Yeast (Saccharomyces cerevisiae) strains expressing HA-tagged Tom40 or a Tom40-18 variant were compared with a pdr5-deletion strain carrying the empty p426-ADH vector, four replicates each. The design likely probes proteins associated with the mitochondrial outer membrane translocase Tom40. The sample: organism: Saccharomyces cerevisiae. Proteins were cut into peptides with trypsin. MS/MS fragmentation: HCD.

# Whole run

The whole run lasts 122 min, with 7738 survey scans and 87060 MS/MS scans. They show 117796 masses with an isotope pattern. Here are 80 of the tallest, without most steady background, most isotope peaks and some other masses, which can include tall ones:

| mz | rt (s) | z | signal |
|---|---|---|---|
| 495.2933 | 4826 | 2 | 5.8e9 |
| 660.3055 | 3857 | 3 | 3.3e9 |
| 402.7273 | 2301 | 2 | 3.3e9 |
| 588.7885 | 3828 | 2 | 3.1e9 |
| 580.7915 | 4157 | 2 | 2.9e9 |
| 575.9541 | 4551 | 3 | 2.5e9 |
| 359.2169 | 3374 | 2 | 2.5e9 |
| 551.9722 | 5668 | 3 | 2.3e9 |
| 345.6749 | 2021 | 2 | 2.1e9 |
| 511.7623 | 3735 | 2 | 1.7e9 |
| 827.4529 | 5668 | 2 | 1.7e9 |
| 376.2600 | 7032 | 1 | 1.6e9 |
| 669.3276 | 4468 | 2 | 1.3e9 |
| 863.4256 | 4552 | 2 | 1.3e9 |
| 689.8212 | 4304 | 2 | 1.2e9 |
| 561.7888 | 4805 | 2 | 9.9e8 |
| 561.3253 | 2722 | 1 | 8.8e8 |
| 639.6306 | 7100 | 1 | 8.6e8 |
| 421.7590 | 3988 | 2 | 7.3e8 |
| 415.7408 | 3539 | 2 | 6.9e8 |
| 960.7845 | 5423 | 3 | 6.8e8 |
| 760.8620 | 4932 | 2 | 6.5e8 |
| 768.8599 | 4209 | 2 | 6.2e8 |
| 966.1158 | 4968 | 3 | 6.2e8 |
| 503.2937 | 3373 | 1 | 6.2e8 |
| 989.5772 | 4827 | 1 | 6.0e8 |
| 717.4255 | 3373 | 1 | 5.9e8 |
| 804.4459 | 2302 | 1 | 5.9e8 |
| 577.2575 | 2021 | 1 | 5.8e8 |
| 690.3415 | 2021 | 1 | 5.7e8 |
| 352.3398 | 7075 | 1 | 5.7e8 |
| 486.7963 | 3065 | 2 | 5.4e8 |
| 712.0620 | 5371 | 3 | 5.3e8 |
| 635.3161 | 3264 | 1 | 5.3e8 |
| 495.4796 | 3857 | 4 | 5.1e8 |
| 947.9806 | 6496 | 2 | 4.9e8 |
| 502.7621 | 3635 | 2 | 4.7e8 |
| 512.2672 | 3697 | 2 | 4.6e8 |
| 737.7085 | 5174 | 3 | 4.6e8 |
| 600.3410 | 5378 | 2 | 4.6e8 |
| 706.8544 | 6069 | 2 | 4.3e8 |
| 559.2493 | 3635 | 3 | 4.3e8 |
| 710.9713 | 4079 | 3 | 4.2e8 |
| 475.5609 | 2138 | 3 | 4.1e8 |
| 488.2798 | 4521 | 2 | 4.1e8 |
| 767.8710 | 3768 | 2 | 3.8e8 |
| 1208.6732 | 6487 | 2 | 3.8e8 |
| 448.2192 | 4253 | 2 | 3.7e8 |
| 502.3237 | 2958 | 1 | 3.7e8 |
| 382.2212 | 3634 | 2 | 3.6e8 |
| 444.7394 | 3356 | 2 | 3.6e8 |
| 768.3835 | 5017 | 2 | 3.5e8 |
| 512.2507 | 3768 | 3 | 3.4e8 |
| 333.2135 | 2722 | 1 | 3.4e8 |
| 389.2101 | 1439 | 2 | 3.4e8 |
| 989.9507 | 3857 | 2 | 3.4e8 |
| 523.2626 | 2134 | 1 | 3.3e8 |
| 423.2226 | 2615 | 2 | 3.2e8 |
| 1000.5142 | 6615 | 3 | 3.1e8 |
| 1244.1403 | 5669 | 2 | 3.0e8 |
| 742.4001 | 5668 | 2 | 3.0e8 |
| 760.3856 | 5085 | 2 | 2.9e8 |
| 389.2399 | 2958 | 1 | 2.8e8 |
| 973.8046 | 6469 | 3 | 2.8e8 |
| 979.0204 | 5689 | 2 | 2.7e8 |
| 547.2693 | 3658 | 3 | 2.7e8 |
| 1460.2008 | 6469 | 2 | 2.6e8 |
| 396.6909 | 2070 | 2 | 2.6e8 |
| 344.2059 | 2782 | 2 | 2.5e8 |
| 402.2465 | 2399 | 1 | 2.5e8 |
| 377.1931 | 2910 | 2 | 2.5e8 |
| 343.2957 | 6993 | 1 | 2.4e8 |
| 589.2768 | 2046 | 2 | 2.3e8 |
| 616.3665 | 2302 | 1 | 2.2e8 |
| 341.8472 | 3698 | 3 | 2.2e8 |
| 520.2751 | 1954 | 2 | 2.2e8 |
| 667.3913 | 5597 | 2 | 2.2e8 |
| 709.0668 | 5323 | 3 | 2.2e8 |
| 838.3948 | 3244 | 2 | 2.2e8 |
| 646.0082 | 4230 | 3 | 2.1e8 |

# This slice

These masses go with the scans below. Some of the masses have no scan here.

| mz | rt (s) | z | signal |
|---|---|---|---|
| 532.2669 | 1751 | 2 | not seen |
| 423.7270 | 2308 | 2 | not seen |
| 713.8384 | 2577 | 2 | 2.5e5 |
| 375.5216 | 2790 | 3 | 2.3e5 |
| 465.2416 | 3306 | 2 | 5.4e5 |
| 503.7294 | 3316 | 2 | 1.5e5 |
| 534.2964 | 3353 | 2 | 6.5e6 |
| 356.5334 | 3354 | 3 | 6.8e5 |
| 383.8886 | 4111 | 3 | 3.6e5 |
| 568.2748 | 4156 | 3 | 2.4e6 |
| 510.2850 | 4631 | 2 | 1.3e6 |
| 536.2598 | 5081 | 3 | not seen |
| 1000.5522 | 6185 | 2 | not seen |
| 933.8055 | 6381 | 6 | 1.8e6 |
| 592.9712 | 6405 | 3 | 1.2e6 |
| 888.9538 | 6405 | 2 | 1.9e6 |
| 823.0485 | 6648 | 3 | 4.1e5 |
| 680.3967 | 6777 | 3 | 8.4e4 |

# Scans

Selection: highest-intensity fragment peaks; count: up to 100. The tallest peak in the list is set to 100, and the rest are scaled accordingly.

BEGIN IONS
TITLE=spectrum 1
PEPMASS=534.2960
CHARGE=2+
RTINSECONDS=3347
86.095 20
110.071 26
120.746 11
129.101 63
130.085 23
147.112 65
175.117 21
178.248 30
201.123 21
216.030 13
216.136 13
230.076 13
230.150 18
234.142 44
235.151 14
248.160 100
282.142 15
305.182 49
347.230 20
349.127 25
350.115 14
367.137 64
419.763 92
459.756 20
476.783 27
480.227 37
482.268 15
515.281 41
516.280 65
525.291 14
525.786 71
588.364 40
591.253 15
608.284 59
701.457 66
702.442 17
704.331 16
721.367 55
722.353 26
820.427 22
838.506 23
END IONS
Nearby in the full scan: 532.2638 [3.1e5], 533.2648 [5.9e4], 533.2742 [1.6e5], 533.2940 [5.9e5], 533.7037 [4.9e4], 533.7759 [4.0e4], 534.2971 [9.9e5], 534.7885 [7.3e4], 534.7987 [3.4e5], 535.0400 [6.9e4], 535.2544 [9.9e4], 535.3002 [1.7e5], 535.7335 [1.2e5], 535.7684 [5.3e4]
Peptide call: DNHIQIVTK
Probability: 0.99
Alternative assignments: none
Annotation: 248.16 y2, 419.76 y7^2, 525.79 prec-NH3^2, 701.46 y6, 147.11 y1, 367.14 b3, 129.10 y1-H2O, 608.28 b5, 721.37 b6, 588.36 y5, 480.23 b4, 476.78 y8^2, 110.07 immonium H, 349.13 b3-H2O, 838.51 y7, 130.09 y1-NH3, 820.43 b7, 201.12 VT internal, 86.10 immonium L/I, 347.23 y3, 230.15 y2-H2O, 704.33 b6-NH3, 591.25 b5-NH3, 525.29 prec-H2O^2, 350.12 b3-NH3, 230.08 b2

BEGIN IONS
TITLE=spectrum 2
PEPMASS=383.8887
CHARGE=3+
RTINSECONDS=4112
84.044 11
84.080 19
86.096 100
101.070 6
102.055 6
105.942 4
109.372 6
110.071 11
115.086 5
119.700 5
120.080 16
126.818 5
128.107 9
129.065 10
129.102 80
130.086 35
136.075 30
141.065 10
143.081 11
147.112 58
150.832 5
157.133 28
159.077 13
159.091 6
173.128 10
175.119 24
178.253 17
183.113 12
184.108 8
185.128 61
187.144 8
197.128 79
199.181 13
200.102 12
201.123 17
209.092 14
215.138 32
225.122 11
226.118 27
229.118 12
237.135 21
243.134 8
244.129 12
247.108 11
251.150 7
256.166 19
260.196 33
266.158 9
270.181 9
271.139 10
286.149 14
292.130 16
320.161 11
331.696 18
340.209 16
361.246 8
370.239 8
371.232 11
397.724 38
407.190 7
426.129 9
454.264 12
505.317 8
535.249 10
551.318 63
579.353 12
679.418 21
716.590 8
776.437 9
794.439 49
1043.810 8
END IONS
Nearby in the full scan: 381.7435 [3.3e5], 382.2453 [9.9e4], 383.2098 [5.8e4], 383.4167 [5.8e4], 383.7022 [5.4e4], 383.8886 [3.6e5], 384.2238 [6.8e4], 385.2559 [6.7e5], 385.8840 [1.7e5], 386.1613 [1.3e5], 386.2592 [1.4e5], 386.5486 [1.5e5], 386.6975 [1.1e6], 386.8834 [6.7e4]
Peptide call: EILDKKFEK
Probability: 0.99
Alternative assignments: none
Annotation: 86.10 immonium L/I, 129.10 y1-H2O, 551.32 y4, 147.11 y1, 794.44 y6, 397.72 y6^2, 130.09 y1-NH3, 215.14 a2, 679.42 y5, 84.08 immonium K-NH3, 331.70 y5-NH3^2, 120.08 immonium F, 340.21 y5^2, 454.26 y7^2, 225.12 b2-H2O, 84.04 immonium E-H2O, 776.44 y6-H2O, 243.13 b2, 102.06 a1

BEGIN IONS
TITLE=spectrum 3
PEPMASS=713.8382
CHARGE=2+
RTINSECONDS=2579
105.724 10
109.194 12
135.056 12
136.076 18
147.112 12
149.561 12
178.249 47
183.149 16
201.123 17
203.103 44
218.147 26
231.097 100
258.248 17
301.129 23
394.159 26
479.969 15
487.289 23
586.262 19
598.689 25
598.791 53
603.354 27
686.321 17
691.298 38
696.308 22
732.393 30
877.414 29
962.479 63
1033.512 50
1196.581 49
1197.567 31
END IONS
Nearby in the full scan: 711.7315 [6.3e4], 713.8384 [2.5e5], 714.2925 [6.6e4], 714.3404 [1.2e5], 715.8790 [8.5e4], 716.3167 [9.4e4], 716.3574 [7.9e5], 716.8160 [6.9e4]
Peptide call: TEYATEEGKEAAK
Probability: 0.99
Alternative assignments: none
Annotation: 231.10 b2, 962.48 y9, 598.79 y11^2, 1033.51 y10, 1196.58 y11, 203.10 a2, 732.39 y7, 603.35 y6, 218.15 y2, 394.16 b3, 136.08 immonium Y, 201.12 y2-NH3, 147.11 y1

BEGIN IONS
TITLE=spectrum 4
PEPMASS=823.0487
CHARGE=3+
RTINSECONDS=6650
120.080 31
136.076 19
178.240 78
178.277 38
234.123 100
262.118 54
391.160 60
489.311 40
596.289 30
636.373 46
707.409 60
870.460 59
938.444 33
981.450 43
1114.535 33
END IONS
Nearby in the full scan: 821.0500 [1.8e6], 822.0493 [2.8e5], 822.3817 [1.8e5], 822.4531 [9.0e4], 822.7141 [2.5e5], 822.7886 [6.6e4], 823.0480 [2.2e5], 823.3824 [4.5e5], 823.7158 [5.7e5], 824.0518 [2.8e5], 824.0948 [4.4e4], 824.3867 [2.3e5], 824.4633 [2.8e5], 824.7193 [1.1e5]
Peptide call: no confident match

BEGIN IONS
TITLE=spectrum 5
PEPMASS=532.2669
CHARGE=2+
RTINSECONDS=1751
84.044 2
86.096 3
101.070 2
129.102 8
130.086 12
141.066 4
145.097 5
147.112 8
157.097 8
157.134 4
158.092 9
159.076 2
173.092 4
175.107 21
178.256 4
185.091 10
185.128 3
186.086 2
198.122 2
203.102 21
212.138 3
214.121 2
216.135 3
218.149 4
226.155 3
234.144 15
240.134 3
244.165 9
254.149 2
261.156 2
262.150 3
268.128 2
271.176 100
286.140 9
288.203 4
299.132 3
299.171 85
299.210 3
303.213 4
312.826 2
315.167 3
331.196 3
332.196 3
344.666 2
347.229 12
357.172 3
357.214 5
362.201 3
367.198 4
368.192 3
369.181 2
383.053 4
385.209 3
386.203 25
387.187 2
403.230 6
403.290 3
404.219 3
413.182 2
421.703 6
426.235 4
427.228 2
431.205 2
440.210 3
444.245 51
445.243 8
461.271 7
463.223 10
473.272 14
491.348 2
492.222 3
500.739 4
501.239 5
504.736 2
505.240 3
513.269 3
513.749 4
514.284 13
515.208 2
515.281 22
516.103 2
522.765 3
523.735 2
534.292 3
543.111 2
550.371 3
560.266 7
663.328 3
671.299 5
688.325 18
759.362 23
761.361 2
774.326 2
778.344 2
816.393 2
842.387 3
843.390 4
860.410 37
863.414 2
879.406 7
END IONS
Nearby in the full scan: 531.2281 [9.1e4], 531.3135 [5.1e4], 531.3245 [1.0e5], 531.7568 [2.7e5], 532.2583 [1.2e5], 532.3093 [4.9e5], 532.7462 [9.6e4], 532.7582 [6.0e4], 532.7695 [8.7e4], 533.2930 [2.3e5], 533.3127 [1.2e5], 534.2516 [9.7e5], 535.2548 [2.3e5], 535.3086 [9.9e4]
Peptide call: IATDEN(deam)GKSK
Probability: 0.60
Alternative assignments: none
Annotation: 234.14 y2, 130.09 y1-NH3, 129.10 y1-H2O, 147.11 y1, 879.41 y8, 157.13 a2, 185.13 b2, 534.29 y5, 86.10 immonium L/I, 663.33 y6, 440.21 y8^2, 216.14 y2-H2O, 431.21 y8-H2O^2, 778.34 y7, 84.04 immonium E-H2O

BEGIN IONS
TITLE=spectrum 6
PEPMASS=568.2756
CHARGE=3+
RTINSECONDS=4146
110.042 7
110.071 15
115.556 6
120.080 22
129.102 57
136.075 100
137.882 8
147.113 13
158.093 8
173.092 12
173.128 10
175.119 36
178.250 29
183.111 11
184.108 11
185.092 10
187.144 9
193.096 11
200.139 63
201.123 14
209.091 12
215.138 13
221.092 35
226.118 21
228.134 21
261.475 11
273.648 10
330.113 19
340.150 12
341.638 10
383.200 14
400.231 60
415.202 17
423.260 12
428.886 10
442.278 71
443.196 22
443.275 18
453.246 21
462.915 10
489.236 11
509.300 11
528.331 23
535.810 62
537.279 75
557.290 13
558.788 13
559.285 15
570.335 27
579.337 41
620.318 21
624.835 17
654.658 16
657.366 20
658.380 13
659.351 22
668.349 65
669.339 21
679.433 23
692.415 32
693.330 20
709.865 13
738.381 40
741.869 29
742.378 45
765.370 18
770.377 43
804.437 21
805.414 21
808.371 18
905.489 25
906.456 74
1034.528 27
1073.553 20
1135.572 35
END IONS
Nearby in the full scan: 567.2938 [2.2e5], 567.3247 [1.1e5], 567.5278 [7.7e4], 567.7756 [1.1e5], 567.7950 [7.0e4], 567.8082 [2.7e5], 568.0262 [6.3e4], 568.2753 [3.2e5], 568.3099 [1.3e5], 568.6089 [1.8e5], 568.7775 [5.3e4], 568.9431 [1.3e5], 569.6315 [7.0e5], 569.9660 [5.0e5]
Peptide call: YGM(ox)SITETFEKPQR
Probability: 0.99
Alternative assignments: none
Annotation: 136.08 immonium Y, 668.35 y11^2, 400.23 y3, 770.38 y13^2, 738.38 y13-CH4SO^2, 175.12 y1, 1135.57 y9, 221.09 b2, 741.87 y12^2, 1034.53 y8, 905.49 y7, 528.33 y4, 659.35 y11-H2O^2, 120.08 immonium F, 453.25 y7^2, 804.44 y6, 657.37 y5, 624.84 y10^2, 559.29 y9-H2O^2, 383.20 y3-NH3, 709.87 y12-CH4SO^2, 193.10 a2, 158.09 y1-NH3

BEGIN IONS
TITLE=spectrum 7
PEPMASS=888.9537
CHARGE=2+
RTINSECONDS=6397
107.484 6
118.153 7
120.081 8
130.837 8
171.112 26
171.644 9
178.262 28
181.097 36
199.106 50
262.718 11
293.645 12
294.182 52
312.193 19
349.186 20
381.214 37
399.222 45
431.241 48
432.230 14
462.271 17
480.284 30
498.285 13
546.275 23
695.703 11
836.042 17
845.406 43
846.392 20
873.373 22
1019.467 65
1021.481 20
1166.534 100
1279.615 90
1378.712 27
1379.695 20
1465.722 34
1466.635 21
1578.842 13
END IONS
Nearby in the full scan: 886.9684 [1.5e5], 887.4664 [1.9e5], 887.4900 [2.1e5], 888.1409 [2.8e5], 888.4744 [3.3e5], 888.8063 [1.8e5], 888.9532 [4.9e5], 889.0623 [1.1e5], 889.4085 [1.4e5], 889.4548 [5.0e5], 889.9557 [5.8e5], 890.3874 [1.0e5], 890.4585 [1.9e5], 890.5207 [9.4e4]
Peptide call: PTLSVLFC[+71.0371]GEIDHFK
Probability: 0.90
Alternative assignments: none
Annotation: 1166.53 y9, 1279.62 y10, 1019.47 y8, 294.18 y2, 199.11 b2, 431.24 y3, 399.22 b4, 845.41 y7, 381.21 b4-H2O, 181.10 b2-H2O, 1465.72 y12, 480.28 b5-H2O, 171.11 a2, 546.28 y4, 312.19 b3, 498.29 b5, 120.08 immonium F

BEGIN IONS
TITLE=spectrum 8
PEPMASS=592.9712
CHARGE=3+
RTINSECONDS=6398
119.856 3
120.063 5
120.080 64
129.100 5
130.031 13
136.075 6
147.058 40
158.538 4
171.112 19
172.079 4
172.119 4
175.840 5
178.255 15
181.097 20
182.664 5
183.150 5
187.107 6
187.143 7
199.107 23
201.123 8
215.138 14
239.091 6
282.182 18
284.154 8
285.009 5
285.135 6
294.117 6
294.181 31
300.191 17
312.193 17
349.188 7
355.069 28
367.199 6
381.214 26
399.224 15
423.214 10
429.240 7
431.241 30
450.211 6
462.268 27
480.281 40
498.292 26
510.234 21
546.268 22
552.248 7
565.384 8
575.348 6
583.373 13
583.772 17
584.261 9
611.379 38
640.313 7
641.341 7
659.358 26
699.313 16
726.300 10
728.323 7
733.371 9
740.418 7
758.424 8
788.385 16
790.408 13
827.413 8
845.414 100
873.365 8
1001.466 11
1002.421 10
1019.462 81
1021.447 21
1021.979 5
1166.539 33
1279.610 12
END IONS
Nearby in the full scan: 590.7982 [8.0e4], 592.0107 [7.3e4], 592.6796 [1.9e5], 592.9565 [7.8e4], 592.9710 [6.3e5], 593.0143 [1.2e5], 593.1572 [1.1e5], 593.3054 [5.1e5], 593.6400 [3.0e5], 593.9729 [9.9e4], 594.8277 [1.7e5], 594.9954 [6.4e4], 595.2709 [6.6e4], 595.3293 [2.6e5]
Same neutral mass as scan 7, in a different charge state and at about the same time. Recurring here: that scan's b5, y2, y3, y4, y7, y8, y9 and y10.
Peptide call: PTLSVLFC[+71.0371]GEIDHFK
Probability: 0.90
Alternative assignments: none
Annotation: 845.41 y7, 1019.46 y8, 120.08 immonium F, 480.28 b5-H2O, 611.38 b6, 1166.54 y9, 294.18 y2, 431.24 y3, 498.29 b5, 381.21 b4-H2O, 659.36 y5, 199.11 b2, 546.27 y4, 510.23 y8^2, 181.10 b2-H2O, 171.11 a2, 282.18 LSV-H2O internal, 583.77 y9^2, 300.19 LSV internal, 312.19 b3, 788.39 y6, 399.22 b4, 215.14 TL internal, 1279.61 y10, 1001.47 y8-H2O, 1002.42 y8-NH3, 423.21 y7^2, 733.37 y12^2, 201.12 LS internal, 827.41 y7-H2O, 187.14 TL-CO internal, 640.31 y10^2, 641.34 y5-H2O, 187.11 SV internal, 285.14 HF internal

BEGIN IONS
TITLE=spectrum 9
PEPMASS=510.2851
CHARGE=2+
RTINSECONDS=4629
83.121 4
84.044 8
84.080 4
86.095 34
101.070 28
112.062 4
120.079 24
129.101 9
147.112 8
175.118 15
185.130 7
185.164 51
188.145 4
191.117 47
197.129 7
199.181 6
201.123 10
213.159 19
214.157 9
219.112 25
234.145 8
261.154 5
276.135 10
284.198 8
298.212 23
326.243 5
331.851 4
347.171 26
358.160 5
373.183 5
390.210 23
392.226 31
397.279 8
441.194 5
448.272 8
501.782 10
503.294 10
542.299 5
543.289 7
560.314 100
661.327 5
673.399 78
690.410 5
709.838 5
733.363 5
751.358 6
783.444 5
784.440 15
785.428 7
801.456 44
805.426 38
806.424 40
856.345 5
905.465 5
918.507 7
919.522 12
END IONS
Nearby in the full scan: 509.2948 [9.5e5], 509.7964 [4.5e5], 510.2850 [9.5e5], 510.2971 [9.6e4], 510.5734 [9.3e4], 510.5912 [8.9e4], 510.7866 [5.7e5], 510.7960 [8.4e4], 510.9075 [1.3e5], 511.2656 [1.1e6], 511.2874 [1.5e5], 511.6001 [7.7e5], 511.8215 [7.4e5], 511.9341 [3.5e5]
Peptide call: AFQIGLSQR
Probability: 0.99
Alternative assignments: none
Annotation: 560.31 y5, 673.40 y6, 191.12 a2, 801.46 y7, 86.10 immonium L/I, 392.23 y7-H2O^2, 101.07 immonium Q, 347.17 b3, 219.11 b2, 120.08 immonium F, 390.21 y3, 175.12 y1, 503.29 y4, 201.12 LS internal, 276.14 FQ internal, 284.20 IGL internal, 84.04 immonium Q-NH3, 543.29 y5-NH3, 783.44 y7-H2O, 542.30 y5-H2O, 373.18 y3-NH3

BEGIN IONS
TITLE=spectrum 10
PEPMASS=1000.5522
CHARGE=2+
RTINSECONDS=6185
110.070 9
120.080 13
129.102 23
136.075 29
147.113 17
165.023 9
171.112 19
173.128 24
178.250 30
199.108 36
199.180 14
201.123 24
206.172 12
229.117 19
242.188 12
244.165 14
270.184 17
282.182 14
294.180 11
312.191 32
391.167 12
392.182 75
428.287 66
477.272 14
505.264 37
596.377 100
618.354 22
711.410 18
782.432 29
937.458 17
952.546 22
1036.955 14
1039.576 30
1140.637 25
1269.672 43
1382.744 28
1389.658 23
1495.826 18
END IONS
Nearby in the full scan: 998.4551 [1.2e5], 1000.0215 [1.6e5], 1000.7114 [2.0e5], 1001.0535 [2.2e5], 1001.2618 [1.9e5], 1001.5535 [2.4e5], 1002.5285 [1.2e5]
Peptide call: IDYILLETSGIADPAPIAK
Probability: 0.99
Alternative assignments: none
Annotation: 596.38 y6, 392.18 b3, 428.29 y4, 1269.67 y13, 505.26 b4, 1039.58 y11, 782.43 y8, 136.08 immonium Y, 1382.74 y14, 1140.64 y12, 201.12 a2, 129.10 y1-H2O, 618.35 b5, 952.55 y10, 171.11 GI internal, 229.12 b2, 1495.83 y15, 711.41 y7, 147.11 y1, 477.27 a4, 282.18 API internal

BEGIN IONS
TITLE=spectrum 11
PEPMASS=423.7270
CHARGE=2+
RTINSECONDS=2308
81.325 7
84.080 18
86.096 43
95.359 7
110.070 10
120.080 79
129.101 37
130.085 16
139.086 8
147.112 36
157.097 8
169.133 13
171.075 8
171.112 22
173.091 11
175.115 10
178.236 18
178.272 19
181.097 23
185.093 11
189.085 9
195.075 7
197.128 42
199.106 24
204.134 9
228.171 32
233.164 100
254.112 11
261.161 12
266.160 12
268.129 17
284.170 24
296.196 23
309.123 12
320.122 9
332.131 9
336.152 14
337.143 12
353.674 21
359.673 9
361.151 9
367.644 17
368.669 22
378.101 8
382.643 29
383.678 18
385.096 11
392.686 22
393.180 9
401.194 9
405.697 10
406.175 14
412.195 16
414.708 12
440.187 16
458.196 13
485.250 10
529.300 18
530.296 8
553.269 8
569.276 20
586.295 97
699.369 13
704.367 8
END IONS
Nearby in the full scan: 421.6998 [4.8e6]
Peptide call: FITSNHK
Probability: 0.95
Alternative assignments: none
Annotation: 233.16 a2, 586.30 y5, 120.08 immonium F, 86.10 immonium L/I, 129.10 y1-H2O, 147.11 y1, 284.17 y2, 569.28 y5-NH3, 84.08 immonium K-NH3, 130.09 y1-NH3, 440.19 TSNH internal, 699.37 y6, 261.16 b2, 266.16 y2-H2O, 485.25 y4, 110.07 immonium H

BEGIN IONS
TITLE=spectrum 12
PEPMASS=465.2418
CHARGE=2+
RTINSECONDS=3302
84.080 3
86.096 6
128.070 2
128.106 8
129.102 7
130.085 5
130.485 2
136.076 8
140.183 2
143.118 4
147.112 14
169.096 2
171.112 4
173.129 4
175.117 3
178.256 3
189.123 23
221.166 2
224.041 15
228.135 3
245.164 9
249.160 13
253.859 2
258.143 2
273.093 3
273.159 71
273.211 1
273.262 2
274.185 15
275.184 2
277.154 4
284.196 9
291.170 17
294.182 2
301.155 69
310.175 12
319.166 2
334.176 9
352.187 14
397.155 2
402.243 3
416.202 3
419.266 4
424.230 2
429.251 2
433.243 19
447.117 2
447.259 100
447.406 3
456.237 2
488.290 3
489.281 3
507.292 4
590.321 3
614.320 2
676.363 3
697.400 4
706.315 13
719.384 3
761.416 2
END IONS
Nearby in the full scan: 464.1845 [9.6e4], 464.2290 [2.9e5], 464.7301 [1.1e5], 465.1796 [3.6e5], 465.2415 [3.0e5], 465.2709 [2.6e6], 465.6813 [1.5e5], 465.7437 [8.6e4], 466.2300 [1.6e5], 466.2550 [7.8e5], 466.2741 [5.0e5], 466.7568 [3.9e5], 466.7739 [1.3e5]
Peptide call: no peptide assigned

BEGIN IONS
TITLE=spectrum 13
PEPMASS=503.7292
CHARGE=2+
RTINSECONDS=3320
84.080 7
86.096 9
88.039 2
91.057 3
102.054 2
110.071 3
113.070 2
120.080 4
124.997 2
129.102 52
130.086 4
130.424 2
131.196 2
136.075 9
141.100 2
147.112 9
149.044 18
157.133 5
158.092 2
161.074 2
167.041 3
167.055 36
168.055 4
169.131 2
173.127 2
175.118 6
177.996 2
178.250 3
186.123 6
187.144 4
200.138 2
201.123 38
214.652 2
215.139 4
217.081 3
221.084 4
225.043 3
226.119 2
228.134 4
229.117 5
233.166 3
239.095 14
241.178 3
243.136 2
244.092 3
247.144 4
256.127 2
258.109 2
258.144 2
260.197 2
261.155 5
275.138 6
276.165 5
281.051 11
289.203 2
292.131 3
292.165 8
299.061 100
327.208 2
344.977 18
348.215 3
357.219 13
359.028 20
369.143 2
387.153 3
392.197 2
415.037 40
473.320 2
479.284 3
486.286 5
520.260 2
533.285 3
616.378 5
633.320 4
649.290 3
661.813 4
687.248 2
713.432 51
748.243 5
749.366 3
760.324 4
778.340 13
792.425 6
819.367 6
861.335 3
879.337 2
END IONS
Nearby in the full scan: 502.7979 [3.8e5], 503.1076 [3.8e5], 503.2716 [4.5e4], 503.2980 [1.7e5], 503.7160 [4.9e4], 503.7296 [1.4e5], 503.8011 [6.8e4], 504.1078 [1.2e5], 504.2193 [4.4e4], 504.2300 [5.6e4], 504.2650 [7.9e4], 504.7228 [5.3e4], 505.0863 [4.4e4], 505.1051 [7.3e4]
Peptide call: DIEEQMNK
Probability: 0.90
Alternative assignments: none
Annotation: 129.10 y1-H2O, 201.12 a2, 778.34 y6, 147.11 y1, 86.10 immonium L/I, 84.08 immonium K-NH3, 261.16 y2, 229.12 b2, 130.09 y1-NH3, 760.32 y6-H2O, 649.29 y5, 392.20 y3, 520.26 y4, 102.05 immonium E, 88.04 a1

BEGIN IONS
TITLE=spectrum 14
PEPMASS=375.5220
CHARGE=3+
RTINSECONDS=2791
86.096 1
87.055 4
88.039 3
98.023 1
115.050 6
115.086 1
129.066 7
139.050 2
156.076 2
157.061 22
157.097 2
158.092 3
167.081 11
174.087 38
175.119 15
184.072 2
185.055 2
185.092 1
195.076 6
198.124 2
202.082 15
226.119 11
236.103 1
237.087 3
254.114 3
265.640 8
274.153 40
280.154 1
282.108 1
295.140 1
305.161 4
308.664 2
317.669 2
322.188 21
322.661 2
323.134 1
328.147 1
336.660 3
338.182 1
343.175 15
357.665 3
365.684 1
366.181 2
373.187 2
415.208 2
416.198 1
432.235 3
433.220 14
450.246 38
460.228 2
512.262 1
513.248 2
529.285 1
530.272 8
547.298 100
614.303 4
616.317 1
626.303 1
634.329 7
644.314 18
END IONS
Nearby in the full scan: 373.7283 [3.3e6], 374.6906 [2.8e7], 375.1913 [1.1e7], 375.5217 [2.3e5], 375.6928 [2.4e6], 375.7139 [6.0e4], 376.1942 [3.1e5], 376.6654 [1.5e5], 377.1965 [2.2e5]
Peptide call: QQFSSPM(ox)KR
Probability: 0.95
Alternative assignments: none
Annotation: 547.30 y4, 274.15 y4^2, 450.25 y3, 175.12 y1, 433.22 y3-NH3, 167.08 SP-H2O internal, 265.64 y4-NH3^2, 530.27 y4-NH3, 634.33 y5, 158.09 y1-NH3, 432.24 y3-H2O, 373.19 PM(ox)K internal, 317.67 y5^2, 308.66 y5-H2O^2, 157.10 SP-CO internal, 529.29 y4-H2O, 616.32 y5-H2O, 185.09 SP internal

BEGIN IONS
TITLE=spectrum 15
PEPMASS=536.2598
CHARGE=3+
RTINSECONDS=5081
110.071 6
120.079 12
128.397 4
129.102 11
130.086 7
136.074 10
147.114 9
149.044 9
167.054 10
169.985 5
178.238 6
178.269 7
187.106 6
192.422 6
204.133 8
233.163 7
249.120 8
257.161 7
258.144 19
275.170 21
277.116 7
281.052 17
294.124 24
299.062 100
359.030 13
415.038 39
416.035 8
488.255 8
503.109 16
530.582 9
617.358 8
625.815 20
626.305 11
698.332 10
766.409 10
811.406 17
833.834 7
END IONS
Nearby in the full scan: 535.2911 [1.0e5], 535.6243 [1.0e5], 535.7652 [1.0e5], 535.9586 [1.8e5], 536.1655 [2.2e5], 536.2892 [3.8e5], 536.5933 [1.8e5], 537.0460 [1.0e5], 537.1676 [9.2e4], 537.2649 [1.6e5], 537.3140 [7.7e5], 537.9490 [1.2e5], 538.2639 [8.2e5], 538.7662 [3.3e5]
Peptide call: unassigned

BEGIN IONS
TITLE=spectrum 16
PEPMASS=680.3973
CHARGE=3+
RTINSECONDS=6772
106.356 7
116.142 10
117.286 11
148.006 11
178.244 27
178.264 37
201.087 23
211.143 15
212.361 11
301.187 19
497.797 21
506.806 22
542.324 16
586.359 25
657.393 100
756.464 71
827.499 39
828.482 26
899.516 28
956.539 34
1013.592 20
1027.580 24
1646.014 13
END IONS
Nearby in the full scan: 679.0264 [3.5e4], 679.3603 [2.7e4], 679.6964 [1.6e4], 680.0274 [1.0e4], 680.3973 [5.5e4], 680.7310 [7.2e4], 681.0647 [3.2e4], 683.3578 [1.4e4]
Peptide call: ASLLKGVETLAEAVAATLGPK
Probability: 0.90
Alternative assignments: none
Annotation: 657.39 y7, 756.46 y8, 827.50 y9, 956.54 y10, 899.52 b9, 586.36 y6, 1027.58 y11, 201.09 AE internal, 506.81 b10^2, 497.80 b10-H2O^2, 301.19 y3, 542.32 b11^2

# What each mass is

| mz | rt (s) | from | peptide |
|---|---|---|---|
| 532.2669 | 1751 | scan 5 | IATDEN(deam)GKSK (uncertain) |
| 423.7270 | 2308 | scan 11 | FITSNHK |
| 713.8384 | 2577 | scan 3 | TEYATEEGKEAAK |
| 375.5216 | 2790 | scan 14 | QQFSSPM(ox)KR |
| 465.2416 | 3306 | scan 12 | unlabelled |
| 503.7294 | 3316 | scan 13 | DIEEQMNK |
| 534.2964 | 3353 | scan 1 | DNHIQIVTK |
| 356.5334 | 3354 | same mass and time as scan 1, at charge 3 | DNHIQIVTK |
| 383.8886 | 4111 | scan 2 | EILDKKFEK |
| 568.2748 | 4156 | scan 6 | YGM(ox)SITETFEKPQR |
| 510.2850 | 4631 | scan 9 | AFQIGLSQR |
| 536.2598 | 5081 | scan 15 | unlabelled |
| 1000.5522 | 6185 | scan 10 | IDYILLETSGIADPAPIAK |
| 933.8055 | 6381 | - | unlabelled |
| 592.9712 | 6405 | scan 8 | PTLSVLFC[+71.0371]GEIDHFK |
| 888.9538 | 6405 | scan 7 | PTLSVLFC[+71.0371]GEIDHFK |
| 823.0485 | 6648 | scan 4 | unlabelled |
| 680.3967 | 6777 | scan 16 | ASLLKGVETLAEAVAATLGPK |